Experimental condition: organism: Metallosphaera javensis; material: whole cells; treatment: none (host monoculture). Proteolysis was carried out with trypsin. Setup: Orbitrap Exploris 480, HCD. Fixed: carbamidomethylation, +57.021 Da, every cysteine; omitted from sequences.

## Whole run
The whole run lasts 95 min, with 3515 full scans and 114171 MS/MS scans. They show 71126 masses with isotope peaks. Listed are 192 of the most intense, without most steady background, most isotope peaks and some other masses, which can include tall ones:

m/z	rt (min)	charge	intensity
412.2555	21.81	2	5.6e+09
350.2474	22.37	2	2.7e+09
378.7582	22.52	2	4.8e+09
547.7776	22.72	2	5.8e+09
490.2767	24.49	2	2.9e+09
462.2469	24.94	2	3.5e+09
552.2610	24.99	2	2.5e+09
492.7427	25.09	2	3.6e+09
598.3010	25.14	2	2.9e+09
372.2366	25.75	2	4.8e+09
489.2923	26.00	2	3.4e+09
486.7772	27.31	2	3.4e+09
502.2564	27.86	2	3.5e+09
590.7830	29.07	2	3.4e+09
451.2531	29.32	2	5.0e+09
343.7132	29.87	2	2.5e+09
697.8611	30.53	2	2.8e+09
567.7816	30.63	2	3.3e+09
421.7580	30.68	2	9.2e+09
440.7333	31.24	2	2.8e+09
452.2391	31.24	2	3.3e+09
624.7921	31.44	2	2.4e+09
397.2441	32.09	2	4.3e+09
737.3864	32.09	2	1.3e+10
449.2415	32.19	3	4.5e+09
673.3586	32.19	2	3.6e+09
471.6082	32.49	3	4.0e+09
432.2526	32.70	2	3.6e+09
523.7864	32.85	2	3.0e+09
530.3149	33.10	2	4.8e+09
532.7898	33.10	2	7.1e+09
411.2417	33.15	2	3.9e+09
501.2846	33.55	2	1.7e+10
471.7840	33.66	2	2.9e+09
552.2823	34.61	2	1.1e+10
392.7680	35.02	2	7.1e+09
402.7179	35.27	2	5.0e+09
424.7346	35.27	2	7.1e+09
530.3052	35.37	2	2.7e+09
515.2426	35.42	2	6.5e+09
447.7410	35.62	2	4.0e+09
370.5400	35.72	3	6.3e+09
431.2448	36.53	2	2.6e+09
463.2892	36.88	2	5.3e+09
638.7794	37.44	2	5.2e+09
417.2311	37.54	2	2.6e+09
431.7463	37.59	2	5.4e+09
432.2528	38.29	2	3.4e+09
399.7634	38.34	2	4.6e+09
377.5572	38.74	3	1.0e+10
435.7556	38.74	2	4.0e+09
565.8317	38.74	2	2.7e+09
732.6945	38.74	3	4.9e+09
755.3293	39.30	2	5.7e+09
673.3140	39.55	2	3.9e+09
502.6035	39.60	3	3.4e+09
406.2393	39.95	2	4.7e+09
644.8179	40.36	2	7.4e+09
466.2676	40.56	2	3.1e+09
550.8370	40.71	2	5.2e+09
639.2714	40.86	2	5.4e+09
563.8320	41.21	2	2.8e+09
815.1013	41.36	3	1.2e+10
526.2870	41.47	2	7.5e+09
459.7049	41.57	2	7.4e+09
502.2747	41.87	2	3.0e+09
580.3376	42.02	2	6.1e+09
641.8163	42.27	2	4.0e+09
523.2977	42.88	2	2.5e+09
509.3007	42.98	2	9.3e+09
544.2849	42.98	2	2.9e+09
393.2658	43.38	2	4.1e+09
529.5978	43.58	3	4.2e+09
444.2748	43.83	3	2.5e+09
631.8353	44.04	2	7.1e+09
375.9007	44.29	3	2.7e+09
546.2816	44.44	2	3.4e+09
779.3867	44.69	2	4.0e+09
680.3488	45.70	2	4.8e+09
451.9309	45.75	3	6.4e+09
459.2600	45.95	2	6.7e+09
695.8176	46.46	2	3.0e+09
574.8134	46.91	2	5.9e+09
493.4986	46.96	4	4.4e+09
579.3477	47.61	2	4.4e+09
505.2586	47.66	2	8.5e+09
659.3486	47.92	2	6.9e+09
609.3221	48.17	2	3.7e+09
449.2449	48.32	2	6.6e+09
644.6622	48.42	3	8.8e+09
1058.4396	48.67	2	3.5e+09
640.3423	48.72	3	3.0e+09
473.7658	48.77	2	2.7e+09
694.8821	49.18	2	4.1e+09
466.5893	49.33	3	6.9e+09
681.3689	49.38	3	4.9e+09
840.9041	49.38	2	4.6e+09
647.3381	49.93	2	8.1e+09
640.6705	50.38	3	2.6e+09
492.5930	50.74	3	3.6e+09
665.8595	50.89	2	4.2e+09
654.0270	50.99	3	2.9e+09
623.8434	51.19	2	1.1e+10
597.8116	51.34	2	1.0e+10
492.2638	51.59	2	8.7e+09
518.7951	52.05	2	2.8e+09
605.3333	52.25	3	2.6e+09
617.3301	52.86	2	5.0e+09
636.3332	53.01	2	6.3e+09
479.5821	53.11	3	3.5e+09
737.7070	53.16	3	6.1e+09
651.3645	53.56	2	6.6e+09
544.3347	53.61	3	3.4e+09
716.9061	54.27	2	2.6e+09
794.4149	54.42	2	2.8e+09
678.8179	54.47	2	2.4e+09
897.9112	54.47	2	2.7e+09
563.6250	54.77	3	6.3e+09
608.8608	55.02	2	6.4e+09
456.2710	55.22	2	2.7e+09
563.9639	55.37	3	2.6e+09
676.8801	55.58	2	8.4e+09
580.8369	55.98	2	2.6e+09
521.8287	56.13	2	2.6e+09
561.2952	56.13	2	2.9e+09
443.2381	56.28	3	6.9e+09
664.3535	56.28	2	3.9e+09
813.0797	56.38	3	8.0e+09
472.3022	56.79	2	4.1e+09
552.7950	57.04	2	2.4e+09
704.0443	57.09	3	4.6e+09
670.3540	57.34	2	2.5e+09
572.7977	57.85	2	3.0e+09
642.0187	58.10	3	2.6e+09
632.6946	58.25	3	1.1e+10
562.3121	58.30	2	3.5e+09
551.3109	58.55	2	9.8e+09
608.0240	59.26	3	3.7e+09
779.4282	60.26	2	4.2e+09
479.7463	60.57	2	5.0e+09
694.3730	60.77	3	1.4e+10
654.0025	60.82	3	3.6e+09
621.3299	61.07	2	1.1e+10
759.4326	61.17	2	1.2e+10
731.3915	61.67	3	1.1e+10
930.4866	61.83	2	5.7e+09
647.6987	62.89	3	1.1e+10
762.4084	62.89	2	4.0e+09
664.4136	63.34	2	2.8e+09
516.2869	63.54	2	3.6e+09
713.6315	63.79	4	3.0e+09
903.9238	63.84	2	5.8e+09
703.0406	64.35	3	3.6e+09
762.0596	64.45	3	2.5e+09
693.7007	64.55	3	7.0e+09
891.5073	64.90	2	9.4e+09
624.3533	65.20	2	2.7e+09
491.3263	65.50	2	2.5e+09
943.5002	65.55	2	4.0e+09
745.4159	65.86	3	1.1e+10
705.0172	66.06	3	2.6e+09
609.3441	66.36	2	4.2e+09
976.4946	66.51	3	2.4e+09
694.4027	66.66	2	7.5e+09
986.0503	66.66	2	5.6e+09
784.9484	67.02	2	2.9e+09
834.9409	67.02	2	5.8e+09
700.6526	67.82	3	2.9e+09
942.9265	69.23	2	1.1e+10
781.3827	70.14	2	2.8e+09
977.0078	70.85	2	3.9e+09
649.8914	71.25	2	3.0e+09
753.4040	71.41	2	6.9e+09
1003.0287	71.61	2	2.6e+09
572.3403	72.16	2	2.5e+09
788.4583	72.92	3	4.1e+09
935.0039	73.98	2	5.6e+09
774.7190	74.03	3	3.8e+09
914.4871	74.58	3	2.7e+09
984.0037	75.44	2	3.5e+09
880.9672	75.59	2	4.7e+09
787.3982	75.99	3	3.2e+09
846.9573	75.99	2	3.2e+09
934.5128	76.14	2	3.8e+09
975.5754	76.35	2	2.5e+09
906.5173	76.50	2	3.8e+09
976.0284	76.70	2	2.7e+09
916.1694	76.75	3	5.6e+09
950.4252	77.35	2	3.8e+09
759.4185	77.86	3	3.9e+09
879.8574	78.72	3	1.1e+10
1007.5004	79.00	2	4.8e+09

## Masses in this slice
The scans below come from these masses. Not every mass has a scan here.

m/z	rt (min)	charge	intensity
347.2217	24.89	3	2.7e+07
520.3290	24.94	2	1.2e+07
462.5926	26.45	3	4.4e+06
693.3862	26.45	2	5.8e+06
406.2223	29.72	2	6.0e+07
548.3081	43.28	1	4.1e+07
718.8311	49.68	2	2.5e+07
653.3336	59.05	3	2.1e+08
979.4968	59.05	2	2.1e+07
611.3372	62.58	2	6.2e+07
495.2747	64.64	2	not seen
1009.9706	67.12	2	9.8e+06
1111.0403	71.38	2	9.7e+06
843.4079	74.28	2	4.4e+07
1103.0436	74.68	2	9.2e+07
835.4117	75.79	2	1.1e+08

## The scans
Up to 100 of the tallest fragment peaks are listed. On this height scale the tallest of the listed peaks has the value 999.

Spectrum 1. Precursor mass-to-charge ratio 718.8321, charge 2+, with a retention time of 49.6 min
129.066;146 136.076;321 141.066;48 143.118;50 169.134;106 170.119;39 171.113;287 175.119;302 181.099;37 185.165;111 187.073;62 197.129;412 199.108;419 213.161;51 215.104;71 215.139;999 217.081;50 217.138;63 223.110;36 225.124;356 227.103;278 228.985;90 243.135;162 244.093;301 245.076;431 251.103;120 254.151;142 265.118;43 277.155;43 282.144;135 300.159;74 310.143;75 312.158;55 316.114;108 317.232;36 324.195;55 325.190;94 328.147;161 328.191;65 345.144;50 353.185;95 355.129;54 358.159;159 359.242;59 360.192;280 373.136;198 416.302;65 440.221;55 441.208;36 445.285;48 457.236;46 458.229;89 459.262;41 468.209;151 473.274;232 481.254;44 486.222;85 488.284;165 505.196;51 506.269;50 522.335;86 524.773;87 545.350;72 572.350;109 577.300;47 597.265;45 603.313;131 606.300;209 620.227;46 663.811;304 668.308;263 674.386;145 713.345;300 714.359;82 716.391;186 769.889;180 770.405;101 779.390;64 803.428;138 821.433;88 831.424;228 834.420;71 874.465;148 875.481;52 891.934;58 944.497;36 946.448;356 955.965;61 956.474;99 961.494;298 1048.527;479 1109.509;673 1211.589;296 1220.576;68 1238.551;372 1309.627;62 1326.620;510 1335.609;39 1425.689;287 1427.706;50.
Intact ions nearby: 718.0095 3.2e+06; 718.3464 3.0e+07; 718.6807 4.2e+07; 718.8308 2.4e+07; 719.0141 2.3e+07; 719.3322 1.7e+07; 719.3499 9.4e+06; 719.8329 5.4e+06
Ions assigned: 136.08 imm. Y, 171.11 a2+, 175.12 y1+, 181.10 b2-H2O+, 199.11 b2+, 300.16 a3+, 310.14 b3-H2O+, 316.11 internal-DEA, 328.15 b3+, 358.16 internal-LDE, 359.24 y3+, 488.28 y4+, 505.20 internal-PEYD, 603.31 y5+, 668.31 y11++, 716.39 y6+, 831.42 y7+, 946.45 y8+, 1109.51 y9+, 1238.55 y10+, 1335.61 y11+
Best candidate: TPEYDDLDEALR (99%)

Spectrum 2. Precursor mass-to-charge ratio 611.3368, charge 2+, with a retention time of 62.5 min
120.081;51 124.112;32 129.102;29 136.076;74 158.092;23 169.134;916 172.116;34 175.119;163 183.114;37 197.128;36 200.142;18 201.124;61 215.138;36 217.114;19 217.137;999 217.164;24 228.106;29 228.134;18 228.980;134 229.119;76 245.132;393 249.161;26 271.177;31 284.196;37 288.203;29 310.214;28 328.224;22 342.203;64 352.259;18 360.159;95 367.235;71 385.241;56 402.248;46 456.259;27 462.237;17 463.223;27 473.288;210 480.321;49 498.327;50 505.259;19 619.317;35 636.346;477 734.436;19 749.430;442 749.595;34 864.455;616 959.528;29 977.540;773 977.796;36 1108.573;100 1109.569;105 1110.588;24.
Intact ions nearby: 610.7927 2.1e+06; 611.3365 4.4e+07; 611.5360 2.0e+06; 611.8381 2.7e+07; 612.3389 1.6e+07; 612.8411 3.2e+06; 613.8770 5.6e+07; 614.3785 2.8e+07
Ions assigned: 136.08 imm. Y, 158.09 y1-NH3+, 175.12 y1+, 201.12 internal-LD-CO, 217.14 a2+, 228.13 internal-NI, 229.12 internal-LD, 245.13 b2+, 271.18 y2-NH3+, 288.20 y2+, 342.20 internal-LDL, 360.16 internal-MLD, 402.25 y3+, 456.26 y4-NH3+, 462.24 internal-LYAN, 619.32 y5-NH3+, 636.35 y5+, 749.43 y6+, 864.46 y7+, 959.53 y8-H2O+, 977.54 y8+, 1108.57 y9+, 1109.57 y9+ iso1
Best candidate: LMLDLYANIR (99%)

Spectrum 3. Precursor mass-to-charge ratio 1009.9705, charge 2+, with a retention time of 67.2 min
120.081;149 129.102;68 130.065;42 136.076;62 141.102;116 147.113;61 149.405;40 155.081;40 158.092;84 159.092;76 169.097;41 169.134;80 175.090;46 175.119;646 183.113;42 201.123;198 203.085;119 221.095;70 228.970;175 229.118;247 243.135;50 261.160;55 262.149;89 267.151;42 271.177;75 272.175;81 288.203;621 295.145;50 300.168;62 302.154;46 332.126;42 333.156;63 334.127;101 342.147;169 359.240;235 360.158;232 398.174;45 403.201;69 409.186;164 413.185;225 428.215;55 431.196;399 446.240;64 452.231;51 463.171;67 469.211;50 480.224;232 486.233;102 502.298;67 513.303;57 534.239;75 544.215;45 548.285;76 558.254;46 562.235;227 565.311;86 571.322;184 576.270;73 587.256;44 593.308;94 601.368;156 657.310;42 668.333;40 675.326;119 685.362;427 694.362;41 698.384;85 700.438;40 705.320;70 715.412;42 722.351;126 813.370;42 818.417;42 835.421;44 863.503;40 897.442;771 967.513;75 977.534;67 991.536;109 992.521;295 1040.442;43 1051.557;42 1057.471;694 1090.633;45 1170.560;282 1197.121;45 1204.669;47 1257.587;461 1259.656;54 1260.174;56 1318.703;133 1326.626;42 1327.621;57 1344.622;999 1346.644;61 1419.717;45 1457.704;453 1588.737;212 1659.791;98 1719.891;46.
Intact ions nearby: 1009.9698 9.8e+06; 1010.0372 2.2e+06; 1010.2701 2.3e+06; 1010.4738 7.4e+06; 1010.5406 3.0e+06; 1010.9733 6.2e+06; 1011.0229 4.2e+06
Ions assigned: nothing assigned
Best candidate: unknown

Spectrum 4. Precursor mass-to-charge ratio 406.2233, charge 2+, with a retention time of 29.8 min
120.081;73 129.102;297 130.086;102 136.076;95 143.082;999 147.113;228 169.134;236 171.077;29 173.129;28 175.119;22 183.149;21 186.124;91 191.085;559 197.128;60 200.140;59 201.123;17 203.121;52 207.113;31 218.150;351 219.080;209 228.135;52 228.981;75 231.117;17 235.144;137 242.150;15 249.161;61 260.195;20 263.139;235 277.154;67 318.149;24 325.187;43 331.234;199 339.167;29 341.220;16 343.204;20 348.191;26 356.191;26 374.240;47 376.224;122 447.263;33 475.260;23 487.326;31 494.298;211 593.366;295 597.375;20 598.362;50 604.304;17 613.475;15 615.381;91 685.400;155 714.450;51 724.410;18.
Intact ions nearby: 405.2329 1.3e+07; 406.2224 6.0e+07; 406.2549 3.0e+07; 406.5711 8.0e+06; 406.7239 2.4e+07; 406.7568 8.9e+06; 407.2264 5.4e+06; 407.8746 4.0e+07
Ions assigned: 129.10 y1-H2O+, 130.09 y1-NH3+, 136.08 imm. Y, 147.11 y1+, 191.09 a2+, 200.14 y2-H2O+, 201.12 y2-NH3+, 218.15 y2+, 219.08 b2+, 318.15 b3+, 331.23 y3+, 348.19 internal-YLA, 376.22 internal-VYL, 447.26 internal-VYLA, 494.30 y4+, 593.37 y5+, 724.41 y6+
Best candidate: SMVYLAK (99%)

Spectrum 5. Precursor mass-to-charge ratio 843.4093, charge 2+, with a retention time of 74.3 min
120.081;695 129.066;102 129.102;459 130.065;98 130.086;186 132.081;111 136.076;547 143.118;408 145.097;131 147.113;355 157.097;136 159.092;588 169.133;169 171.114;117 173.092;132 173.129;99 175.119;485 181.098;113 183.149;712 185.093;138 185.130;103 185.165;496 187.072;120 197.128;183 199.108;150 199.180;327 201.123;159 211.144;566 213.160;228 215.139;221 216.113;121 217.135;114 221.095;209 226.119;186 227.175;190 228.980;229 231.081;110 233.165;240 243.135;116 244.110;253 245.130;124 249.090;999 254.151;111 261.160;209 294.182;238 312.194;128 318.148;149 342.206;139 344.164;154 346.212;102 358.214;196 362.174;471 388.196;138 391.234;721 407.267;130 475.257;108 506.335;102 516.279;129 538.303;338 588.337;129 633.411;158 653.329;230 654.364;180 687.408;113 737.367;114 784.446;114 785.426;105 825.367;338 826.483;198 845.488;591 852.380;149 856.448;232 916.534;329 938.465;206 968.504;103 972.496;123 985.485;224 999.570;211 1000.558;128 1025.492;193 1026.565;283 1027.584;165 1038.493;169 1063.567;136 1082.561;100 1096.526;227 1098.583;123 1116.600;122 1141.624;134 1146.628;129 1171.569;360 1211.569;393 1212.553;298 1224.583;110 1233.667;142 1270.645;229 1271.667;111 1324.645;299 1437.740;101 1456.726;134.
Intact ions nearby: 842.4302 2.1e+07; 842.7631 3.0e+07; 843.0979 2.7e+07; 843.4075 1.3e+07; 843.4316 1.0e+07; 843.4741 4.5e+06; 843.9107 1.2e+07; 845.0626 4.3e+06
Ions assigned: 120.08 imm. F, 129.10 y1-H2O+, 130.09 y1-NH3+, 147.11 y1+, 185.09 b2-CH4SO+, 221.10 a2+, 231.08 b2-H2O+, 249.09 b2+, 294.18 y2+, 344.16 b3-H2O+, 362.17 b3+, 391.23 y3+, 475.26 b4+, 538.30 y4+, 653.33 y5+, 938.47 y8+, 1025.49 y9+, 1096.53 y10+, 1211.57 y11+, 1324.65 y12+, 1437.74 y13+
Best candidate: M[Oxidation]TLLDASIGDDFPFK (99%)

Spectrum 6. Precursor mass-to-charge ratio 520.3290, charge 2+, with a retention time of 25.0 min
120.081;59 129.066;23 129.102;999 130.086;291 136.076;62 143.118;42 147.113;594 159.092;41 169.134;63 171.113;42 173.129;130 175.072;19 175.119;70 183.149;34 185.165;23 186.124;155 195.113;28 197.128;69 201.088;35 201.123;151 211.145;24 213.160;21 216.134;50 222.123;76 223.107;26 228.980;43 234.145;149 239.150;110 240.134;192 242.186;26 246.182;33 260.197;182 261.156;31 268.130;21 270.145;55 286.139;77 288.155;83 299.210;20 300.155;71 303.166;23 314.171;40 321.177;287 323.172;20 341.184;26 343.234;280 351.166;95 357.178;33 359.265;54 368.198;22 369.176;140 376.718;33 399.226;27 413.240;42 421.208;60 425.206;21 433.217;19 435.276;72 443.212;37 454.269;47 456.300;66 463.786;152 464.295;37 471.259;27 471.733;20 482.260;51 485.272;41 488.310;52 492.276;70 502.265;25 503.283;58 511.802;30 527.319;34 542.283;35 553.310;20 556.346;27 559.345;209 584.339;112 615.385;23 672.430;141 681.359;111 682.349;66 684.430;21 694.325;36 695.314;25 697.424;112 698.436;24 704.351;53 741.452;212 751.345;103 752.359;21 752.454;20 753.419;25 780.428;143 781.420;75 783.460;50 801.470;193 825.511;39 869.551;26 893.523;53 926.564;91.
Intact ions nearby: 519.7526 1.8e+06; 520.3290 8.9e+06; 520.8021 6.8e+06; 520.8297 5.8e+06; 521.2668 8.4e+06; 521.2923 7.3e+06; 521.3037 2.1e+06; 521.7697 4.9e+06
Ions assigned: 129.10 y1-H2O+, 130.09 y1-NH3+, 143.12 a2+, 147.11 y1+, 171.11 b2+, 246.18 y2+, 268.13 internal-GEV-H2O, 286.14 internal-GEV, 299.21 b3+, 343.23 y3+, 399.23 internal-GEVI, 435.28 y8++, 463.79 y9++, 485.27 b5+, 556.35 a6+, 584.34 b6+, 684.43 y6+, 697.42 b7+, 741.45 y7+, 869.55 y8+, 926.56 y9+
Best candidate: IGKGEVIPVK (99%)

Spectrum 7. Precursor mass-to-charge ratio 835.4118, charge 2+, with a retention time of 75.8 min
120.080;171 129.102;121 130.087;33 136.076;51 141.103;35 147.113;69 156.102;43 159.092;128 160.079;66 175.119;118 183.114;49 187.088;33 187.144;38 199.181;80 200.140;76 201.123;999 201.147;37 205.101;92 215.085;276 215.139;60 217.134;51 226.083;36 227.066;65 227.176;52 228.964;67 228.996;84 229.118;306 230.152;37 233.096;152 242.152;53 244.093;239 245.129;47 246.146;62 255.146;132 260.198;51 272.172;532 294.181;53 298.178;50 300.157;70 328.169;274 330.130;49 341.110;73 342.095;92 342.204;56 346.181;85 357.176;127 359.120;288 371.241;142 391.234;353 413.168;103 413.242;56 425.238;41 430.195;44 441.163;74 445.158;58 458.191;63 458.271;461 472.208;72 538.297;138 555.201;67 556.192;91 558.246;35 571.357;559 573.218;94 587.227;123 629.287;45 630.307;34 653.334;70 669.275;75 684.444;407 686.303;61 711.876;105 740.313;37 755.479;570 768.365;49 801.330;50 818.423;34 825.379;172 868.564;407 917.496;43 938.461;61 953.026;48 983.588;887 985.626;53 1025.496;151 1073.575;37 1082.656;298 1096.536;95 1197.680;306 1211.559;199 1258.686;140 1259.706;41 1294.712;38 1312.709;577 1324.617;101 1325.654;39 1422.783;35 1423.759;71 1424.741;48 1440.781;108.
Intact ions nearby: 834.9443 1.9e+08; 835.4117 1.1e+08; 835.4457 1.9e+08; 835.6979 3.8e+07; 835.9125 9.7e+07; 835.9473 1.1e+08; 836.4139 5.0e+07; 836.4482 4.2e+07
Against scan 5, the neutral mass is about 16.00 Da lighter. Shared peaks include that scan's y2+, y3+, y4+, y5+, y8+, y9+, y10+ and y11+. Shifted by that mass: that scan's b2+ to 233.10, b3+ to 346.18.
Ions assigned: 120.08 imm. F, 129.10 y1-H2O+, 130.09 y1-NH3+, 147.11 y1+, 205.10 a2+, 215.09 b2-H2O+, 233.10 b2+, 294.18 y2+, 328.17 b3-H2O+, 346.18 b3+, 391.23 y3+, 538.30 y4+, 653.33 y5+, 768.37 y6+, 825.38 y7+, 938.46 y8+, 1025.50 y9+, 1096.54 y10+, 1211.56 y11+
Best candidate: MTLLDASIGDDFPFK (99%)
Further peaks fit a co-eluting peptide: DIQDDVDLAIISVPR, charge 2, m/z 834.94; its peaks: 175.12 y1+, 229.12 b2+, 272.17 y2+, 357.18 b3+, 371.24 y3+, 458.27 y4+, 571.36 y5+, 684.44 y6+, 686.30 b6+, 755.48 y7+, 801.33 b7+, 868.56 y8+, 983.59 y9+, 1082.66 y10+, 1197.68 y11+, 1312.71 y12+

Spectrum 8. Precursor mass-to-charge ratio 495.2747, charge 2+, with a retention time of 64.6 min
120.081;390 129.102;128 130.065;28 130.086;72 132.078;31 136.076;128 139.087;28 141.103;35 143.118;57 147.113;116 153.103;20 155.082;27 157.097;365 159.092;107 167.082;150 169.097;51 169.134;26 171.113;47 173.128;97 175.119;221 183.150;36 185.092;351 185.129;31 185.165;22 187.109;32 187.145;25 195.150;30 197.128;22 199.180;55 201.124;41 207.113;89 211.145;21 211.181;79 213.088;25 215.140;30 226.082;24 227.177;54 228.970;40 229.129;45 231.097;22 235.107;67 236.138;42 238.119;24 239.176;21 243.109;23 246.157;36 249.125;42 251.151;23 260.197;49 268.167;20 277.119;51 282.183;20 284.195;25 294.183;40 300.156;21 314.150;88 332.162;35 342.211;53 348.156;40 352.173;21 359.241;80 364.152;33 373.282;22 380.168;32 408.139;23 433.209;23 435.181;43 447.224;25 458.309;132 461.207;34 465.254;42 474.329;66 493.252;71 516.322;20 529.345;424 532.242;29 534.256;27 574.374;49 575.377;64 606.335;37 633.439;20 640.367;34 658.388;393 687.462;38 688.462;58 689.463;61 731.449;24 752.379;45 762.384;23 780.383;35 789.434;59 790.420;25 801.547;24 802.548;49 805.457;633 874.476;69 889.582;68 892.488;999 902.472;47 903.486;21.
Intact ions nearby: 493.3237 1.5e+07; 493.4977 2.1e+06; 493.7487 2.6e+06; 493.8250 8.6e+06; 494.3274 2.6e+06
Ions assigned: 120.08 imm. F, 143.12 internal-AV-CO, 157.10 a2+, 167.08 b2-H2O+, 171.11 internal-AV, 175.12 y1+, 185.09 b2+, 185.13 internal-IA, 207.11 internal-SF-CO, 229.13 y2-NH3+, 235.11 internal-SF, 246.16 y2+, 249.13 internal-FE-CO, 277.12 internal-FE, 284.20 internal-AVI, 300.16 internal-EAV, 314.15 b3-H2O+, 332.16 b3+, 342.21 y3-NH3+, 348.16 internal-FEA, 359.24 y3+, 364.15 internal-SFE, 433.21 a4+, 447.22 internal-FEAV, 458.31 y4+, 461.21 b4+, 529.35 y5+, 532.24 b5+, 658.39 y6+, 805.46 y7+, 874.48 y8-H2O+, 892.49 y8+
Best candidate: PSFEAVIAR (99%)

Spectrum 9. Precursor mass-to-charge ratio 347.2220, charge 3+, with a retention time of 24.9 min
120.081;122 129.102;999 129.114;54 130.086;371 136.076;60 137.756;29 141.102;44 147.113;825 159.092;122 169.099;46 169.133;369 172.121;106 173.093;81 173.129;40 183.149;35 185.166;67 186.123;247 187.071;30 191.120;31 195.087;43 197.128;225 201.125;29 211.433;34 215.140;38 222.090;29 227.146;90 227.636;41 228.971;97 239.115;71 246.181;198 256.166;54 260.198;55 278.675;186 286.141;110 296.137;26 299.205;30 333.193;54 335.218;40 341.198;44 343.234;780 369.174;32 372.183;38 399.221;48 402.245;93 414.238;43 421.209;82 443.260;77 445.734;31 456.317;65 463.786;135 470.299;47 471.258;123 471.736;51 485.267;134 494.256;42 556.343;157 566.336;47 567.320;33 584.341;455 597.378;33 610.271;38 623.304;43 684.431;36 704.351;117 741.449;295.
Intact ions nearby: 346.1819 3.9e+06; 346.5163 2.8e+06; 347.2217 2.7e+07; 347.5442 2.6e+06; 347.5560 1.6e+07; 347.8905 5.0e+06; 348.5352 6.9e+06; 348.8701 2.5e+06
The same neutral mass as scan 6, in a different charge state and at about the same time. Recurring here: that scan's b5+, b6+, y1+, y2+, y3+, y6+, y7+ and y9++.
Ions assigned: 129.10 y1-H2O+, 130.09 y1-NH3+, 141.10 b3-H2O++, 147.11 y1+, 169.13 internal-PV-CO, 172.12 y3++, 186.12 internal-GK, 187.07 internal-GE, 197.13 internal-PV, 246.18 y2+, 286.14 internal-GEV, 299.21 b3+, 343.23 y3+, 399.22 internal-GEVI, 456.32 y4+, 463.79 y9++, 485.27 b5+, 556.34 a6+, 584.34 b6+, 684.43 y6+, 741.45 y7+
Best candidate: IGKGEVIPVK (99%)

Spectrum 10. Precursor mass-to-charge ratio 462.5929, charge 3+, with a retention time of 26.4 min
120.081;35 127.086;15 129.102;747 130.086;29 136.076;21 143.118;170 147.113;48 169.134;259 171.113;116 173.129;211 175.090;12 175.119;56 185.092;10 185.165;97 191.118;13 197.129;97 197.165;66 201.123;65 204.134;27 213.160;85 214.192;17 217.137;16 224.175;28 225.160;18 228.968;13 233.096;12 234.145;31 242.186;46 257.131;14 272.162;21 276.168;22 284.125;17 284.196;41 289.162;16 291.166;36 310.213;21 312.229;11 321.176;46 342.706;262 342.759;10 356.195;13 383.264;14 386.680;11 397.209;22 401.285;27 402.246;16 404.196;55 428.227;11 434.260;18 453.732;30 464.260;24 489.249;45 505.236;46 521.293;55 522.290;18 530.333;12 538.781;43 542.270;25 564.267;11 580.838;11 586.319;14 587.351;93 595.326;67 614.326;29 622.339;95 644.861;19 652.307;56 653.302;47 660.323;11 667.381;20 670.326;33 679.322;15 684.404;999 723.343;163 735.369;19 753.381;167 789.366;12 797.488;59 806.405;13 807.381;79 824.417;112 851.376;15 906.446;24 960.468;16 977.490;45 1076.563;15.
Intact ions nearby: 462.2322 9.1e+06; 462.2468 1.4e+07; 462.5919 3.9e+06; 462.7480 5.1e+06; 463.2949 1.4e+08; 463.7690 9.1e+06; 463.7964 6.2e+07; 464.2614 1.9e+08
Ions assigned: 129.10 y1-H2O+, 130.09 y1-NH3+, 147.11 y1+, 169.13 a2+, 197.13 b2+, 204.13 y2+, 284.20 internal-LVA, 291.17 y3+, 310.21 b3+, 312.23 internal-VLV, 383.26 internal-VLVA, 404.20 y7++, 428.23 y4+, 453.73 y8++, 489.25 y9++, 538.78 y10++, 542.27 y5+, 586.32 y11-H2O++, 595.33 y11++, 644.86 y12++, 652.31 y6-H2O+, 653.30 y6-NH3+, 670.33 y6+, 789.37 y7-H2O+, 807.38 y7+, 906.45 y8+, 960.47 y9-NH3+, 977.49 y9+, 1076.56 y10+
Best candidate: PVLVAVHQNHSGK (99%)

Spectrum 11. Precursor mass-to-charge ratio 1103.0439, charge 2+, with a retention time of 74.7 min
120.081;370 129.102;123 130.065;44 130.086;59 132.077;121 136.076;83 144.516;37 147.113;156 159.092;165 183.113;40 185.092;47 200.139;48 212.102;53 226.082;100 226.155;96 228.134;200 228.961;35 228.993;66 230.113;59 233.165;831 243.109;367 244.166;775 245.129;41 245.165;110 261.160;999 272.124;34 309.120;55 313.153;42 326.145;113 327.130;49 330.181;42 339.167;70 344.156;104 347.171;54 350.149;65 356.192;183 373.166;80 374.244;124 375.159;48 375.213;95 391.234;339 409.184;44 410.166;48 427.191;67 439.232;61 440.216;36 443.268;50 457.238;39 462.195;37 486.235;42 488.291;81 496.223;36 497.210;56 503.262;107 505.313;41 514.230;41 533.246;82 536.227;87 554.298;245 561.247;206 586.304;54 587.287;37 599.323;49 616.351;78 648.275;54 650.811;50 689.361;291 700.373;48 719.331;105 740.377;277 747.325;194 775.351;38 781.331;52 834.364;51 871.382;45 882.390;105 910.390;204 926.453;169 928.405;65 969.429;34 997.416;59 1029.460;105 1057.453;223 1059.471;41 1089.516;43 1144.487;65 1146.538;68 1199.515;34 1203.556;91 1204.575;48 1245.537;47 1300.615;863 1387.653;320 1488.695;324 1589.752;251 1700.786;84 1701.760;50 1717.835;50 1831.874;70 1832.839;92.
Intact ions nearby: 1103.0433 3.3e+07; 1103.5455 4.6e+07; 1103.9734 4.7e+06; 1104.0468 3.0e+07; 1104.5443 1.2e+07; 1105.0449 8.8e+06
Ions assigned: 120.08 imm. F, 129.10 y1-H2O+, 130.09 y1-NH3+, 136.08 imm. Y, 147.11 y1+, 159.09 imm. W, 185.09 internal-SP, 200.14 internal-IN-CO, 212.10 internal-PGG, 226.16 y2-H2O+, 228.13 internal-IN, 230.11 internal-QT, 233.17 a2+, 243.11 internal-NQ, 244.17 y2+, 245.13 internal-FP, 261.16 b2+, 326.15 internal-NQT-H2O, 344.16 internal-NQT, 350.15 internal-YW, 356.19 internal-INQ, 373.17 internal-WW, 374.24 b3+, 391.23 y3+, 457.24 internal-INQT, 488.29 b4+, 503.26 internal-FINQ, 536.23 internal-YWW, 554.30 y4+, 561.25 internal-PGGYW, 599.32 b5-NH3+, 616.35 b5+, 650.81 y10++, 700.37 b6-NH3+, 740.38 y5+, 747.33 internal-PGGYWW, 926.45 y6+, 1089.52 y7+, 1146.54 y8+, 1203.56 y9+, 1300.62 y10+, 1387.65 y11+, 1488.70 y12+, 1589.75 y13+, 1700.79 y14-NH3+
Best candidate: IFINQTTSPGGYWWYFPK (99%)

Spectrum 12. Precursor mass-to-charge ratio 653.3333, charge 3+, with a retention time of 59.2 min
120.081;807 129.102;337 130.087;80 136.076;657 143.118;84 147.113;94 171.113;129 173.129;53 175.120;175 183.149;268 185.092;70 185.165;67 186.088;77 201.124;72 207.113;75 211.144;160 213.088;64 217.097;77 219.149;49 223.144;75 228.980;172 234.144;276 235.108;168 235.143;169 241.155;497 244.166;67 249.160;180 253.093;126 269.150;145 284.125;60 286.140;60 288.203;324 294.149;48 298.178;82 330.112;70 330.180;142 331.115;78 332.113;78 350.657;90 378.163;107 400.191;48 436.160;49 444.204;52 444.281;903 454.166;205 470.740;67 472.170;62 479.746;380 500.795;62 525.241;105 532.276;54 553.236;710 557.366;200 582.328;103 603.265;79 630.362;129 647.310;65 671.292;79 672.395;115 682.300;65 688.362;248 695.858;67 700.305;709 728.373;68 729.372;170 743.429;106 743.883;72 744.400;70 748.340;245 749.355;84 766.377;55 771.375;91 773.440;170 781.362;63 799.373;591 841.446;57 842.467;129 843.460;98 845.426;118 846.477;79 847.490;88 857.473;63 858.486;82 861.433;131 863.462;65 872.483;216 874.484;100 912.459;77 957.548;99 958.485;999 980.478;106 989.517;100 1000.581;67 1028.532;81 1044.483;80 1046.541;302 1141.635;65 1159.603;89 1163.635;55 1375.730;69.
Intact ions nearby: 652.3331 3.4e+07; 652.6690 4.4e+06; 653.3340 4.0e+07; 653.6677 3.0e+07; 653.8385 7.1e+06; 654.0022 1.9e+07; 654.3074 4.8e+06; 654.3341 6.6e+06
Ions assigned: 120.08 imm. F, 129.10 y1-H2O+, 130.09 y1-NH3+, 147.11 y1+, 234.14 y2+, 253.09 b2+, 286.14 internal-IGD, 298.18 internal-PIS, 350.66 b6++, 400.19 b7++, 436.16 b4-H2O+, 444.28 y4+, 454.17 b4+, 525.24 a5+, 553.24 b5+, 557.37 y5+, 672.40 y6+, 682.30 b6-H2O+, 700.31 b6+, 744.40 y14-NH3++, 749.36 b14-NH3++, 771.38 a7+, 773.44 y7+, 781.36 b7-H2O+, 799.37 b7+, 874.48 y8+, 912.46 b8+, 989.52 y9+, 1028.53 y10-H2O+, 1046.54 y10+
Best candidate: DHSNVFVIGDTTDIPISK (99%)

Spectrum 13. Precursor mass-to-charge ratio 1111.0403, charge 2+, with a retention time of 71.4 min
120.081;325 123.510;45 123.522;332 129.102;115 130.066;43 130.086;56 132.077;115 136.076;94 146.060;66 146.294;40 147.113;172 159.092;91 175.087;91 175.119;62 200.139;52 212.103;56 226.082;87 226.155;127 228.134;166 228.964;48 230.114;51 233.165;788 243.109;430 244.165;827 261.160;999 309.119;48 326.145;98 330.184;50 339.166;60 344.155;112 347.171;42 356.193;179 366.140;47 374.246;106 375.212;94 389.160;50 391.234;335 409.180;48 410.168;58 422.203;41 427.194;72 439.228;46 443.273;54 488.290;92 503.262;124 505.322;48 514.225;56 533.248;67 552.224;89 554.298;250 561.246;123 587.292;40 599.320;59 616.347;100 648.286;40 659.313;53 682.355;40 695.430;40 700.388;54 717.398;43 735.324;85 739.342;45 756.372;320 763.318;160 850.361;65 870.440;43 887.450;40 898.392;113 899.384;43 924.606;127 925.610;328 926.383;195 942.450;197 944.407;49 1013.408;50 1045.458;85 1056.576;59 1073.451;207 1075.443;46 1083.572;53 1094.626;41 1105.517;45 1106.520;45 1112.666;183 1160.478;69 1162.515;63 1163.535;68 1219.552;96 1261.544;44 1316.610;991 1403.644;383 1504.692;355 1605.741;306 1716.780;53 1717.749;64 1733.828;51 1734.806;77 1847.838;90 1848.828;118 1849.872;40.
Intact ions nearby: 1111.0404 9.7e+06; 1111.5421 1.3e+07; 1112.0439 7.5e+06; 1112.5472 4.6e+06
Against scan 11, the neutral mass is about 15.99 Da heavier. Shared peaks include scan 11's b2+, b3+, b4+, b5+, y1+, y2+, y3+ and y4+. Moved by the same mass: that scan's y5+ to 756.37, y6+ to 942.45, y7+ to 1105.52, y9+ to 1219.55, y10+ to 1316.61.
Ions assigned: 120.08 imm. F, 129.10 y1-H2O+, 130.09 y1-NH3+, 136.08 imm. Y, 147.11 y1+, 159.09 imm. W, 200.14 internal-IN-CO, 212.10 internal-PGG, 226.16 y2-H2O+, 228.13 internal-IN, 230.11 internal-QT, 233.17 a2+, 243.11 internal-NQ, 244.17 y2+, 261.16 b2+, 326.15 internal-NQT-H2O, 344.16 internal-NQT, 356.19 internal-INQ, 374.25 b3+, 389.16 internal-WW[Oxidation], 391.23 y3+, 488.29 b4+, 503.26 internal-FINQ, 552.22 internal-YWW[Oxidation], 554.30 y4+, 561.25 internal-PGGYW, 599.32 b5-NH3+, 616.35 b5+, 717.40 b6+, 739.34 y5-NH3+, 756.37 y5+, 763.32 internal-PGGYWW[Oxidation], 942.45 y6+, 1105.52 y7+, 1106.52 y7+ iso1, 1219.55 y9+, 1316.61 y10+, 1403.64 y11+, 1504.69 y12+, 1605.74 y13+, 1716.78 y14-NH3+, 1847.84 y15+, 1848.83 y15+ iso1
Best candidate: IFINQTTSPGGYWW[Oxidation]YFPK (90%)

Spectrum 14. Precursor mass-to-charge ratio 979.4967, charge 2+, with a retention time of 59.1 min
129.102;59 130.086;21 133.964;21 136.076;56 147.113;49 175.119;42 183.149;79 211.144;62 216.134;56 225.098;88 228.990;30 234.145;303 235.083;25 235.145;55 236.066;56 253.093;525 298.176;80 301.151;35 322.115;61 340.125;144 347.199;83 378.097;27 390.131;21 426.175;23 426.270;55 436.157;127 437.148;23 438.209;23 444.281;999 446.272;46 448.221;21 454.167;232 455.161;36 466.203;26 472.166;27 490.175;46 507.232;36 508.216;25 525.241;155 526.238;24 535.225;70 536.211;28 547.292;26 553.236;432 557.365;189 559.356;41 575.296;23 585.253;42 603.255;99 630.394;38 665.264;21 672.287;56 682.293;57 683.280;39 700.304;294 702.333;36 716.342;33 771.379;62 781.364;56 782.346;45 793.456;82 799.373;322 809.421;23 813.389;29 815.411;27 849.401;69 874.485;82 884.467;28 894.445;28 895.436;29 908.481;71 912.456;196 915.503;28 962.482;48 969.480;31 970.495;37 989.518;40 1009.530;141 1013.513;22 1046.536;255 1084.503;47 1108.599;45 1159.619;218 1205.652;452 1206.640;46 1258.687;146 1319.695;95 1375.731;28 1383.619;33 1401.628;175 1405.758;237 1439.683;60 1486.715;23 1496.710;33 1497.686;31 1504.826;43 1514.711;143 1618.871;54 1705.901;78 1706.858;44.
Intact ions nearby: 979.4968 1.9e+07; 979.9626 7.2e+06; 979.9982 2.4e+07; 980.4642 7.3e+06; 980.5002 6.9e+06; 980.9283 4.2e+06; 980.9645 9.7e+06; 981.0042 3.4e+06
The same neutral mass as scan 12, at another charge and at about the same time. Shared peaks include that scan's b8+, y1+, y2+, y4+, y5+, y8+, y9+ and y10+.
Ions assigned: 129.10 y1-H2O+, 130.09 y1-NH3+, 147.11 y1+, 183.15 internal-IP-CO, 211.14 internal-IP, 216.13 y2-H2O+, 225.10 a2+, 234.15 y2+, 235.08 b2-H2O+, 235.15 y2+ iso1, 253.09 b2+, 298.18 internal-PIS, 301.15 internal-SNV, 322.12 b3-H2O+, 340.13 b3+, 426.18 a4+, 426.27 y4-H2O+, 436.16 b4-H2O+, 438.21 internal-HSNV, 444.28 y4+, 448.22 internal-SNVF, 454.17 b4+, 525.24 a5+, 535.23 b5-H2O+, 536.21 b5-NH3+, 553.24 b5+, 557.37 y5+, 682.29 b6-H2O+, 683.28 b6-NH3+, 700.30 b6+, 771.38 a7+, 781.36 b7-H2O+, 782.35 b7-NH3+, 799.37 b7+, 874.49 y8+, 884.47 a8+, 894.45 b8-H2O+, 895.44 b8-NH3+, 912.46 b8+, 969.48 b9+, 970.50 parent-H2O++, 989.52 y9+, 1046.54 y10+, 1084.50 b10+, 1159.62 y11+, 1258.69 y12+, 1383.62 b13-H2O+, 1401.63 b13+, 1405.76 y13+, 1486.72 a14+, 1496.71 b14-H2O+, 1497.69 b14-NH3+, 1504.83 y14+, 1514.71 b14+, 1618.87 y15+, 1705.90 y16+
Best candidate: DHSNVFVIGDTTDIPISK (99%)

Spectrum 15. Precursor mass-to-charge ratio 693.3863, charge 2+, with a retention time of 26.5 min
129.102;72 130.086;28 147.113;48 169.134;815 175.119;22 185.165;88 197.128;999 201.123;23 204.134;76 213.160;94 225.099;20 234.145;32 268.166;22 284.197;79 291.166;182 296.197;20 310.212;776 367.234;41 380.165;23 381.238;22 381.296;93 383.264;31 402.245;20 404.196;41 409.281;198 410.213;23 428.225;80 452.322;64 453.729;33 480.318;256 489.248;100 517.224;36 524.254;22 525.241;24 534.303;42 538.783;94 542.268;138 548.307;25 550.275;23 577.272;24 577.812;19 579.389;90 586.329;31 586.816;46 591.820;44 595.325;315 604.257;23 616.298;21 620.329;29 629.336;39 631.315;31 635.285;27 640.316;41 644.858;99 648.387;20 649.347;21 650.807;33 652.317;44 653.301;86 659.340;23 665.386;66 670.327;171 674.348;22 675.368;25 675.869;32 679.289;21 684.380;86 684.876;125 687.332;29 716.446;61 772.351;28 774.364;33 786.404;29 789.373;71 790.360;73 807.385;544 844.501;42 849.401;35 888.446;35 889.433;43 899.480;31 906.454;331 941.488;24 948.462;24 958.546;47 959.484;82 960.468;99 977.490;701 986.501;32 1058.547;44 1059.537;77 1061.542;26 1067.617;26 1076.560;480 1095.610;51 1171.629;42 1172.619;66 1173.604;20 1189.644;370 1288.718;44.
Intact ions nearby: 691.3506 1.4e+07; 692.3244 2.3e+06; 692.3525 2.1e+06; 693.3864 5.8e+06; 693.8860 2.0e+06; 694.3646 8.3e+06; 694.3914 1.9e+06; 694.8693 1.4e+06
The same neutral mass as scan 10, in a different charge state and at about the same time. Recurring here: that scan's y8+, y8++, y9+, y9++, y10+, y10++, y11++ and y12++.
Ions assigned: 129.10 y1-H2O+, 130.09 y1-NH3+, 147.11 y1+, 169.13 a2+, 185.17 internal-VL-CO, 197.13 b2+, 204.13 y2+, 213.16 internal-VL, 225.10 internal-HS, 284.20 internal-LVA, 291.17 y3+, 310.21 b3+, 380.17 internal-HQN, 383.26 internal-VLVA, 404.20 y7++, 409.28 b4+, 410.21 y4-H2O+, 428.23 y4+, 452.32 a5+, 453.73 y8++, 480.32 b5+, 489.25 y9++, 517.22 internal-HQNH, 524.25 y5-H2O+, 525.24 y5-NH3+, 538.78 y10++, 542.27 y5+, 548.31 b10++, 579.39 b6+, 586.82 y11-NH3++, 591.82 b11++, 595.33 y11++, 620.33 b12++, 644.86 y12++, 652.32 y6-H2O+, 653.30 y6-NH3+, 670.33 y6+, 684.38 parent-H2O++, 684.88 parent-NH3++, 716.45 b7+, 789.37 y7-H2O+, 790.36 y7-NH3+, 807.39 y7+, 844.50 b8+, 888.45 y8-H2O+, 889.43 y8-NH3+, 906.45 y8+, 958.55 b9+, 959.48 y9-H2O+, 960.47 y9-NH3+, 977.49 y9+, 1058.55 y10-H2O+, 1059.54 y10-NH3+, 1067.62 a10+, 1076.56 y10+, 1095.61 b10+, 1171.63 y11-H2O+, 1172.62 y11-NH3+, 1189.64 y11+, 1288.72 y12+
Best candidate: PVLVAVHQNHSGK (99%)

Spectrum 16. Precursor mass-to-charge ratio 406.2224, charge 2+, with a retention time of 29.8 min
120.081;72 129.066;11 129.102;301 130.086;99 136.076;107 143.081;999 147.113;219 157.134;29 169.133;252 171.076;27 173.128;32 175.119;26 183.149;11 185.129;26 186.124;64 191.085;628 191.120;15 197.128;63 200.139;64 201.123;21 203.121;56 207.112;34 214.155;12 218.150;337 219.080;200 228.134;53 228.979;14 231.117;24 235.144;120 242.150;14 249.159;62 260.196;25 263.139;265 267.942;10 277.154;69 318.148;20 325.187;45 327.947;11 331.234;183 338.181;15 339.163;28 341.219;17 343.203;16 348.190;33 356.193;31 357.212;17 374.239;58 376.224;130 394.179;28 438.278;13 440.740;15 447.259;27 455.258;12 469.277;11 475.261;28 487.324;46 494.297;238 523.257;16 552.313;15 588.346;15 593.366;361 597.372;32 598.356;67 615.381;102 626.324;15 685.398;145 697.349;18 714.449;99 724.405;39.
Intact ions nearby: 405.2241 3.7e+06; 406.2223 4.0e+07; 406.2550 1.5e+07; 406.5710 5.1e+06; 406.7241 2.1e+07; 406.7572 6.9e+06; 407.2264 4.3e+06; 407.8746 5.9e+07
The same precursor as scan 4 and at about the same time. The peaks in common include that scan's b2+, b3+, y1+, y2+, y3+, y4+, y5+ and y6+.
Ions assigned: 129.10 y1-H2O+, 130.09 y1-NH3+, 136.08 imm. Y, 147.11 y1+, 191.09 a2+, 200.14 y2-H2O+, 201.12 y2-NH3+, 218.15 y2+, 219.08 b2+, 318.15 b3+, 331.23 y3+, 376.22 internal-VYL, 394.18 internal-MVY, 447.26 internal-VYLA, 494.30 y4+, 593.37 y5+, 724.41 y6+
Best candidate: SMVYLAK (99%)
Further peaks fit a co-eluting peptide: LSFGKPIGTAAR, charge 3, m/z 406.57; its peaks: 175.12 y1+, 348.19 b3+, 475.26 y5+, 588.35 y6+, 685.40 y7+

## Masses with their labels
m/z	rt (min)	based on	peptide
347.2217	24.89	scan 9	IGKGEVIPVK
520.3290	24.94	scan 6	IGKGEVIPVK
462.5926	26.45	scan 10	PVLVAVHQNHSGK
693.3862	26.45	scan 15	PVLVAVHQNHSGK
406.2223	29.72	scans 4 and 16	SMVYLAK
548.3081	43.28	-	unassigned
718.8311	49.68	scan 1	TPEYDDLDEALR
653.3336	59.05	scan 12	DHSNVFVIGDTTDIPISK
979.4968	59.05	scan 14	DHSNVFVIGDTTDIPISK
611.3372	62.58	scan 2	LMLDLYANIR
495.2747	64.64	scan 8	PSFEAVIAR
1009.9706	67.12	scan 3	unassigned
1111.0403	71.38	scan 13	IFINQTTSPGGYWW[Oxidation]YFPK
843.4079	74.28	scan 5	M[Oxidation]TLLDASIGDDFPFK
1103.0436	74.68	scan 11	IFINQTTSPGGYWWYFPK
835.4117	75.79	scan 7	MTLLDASIGDDFPFK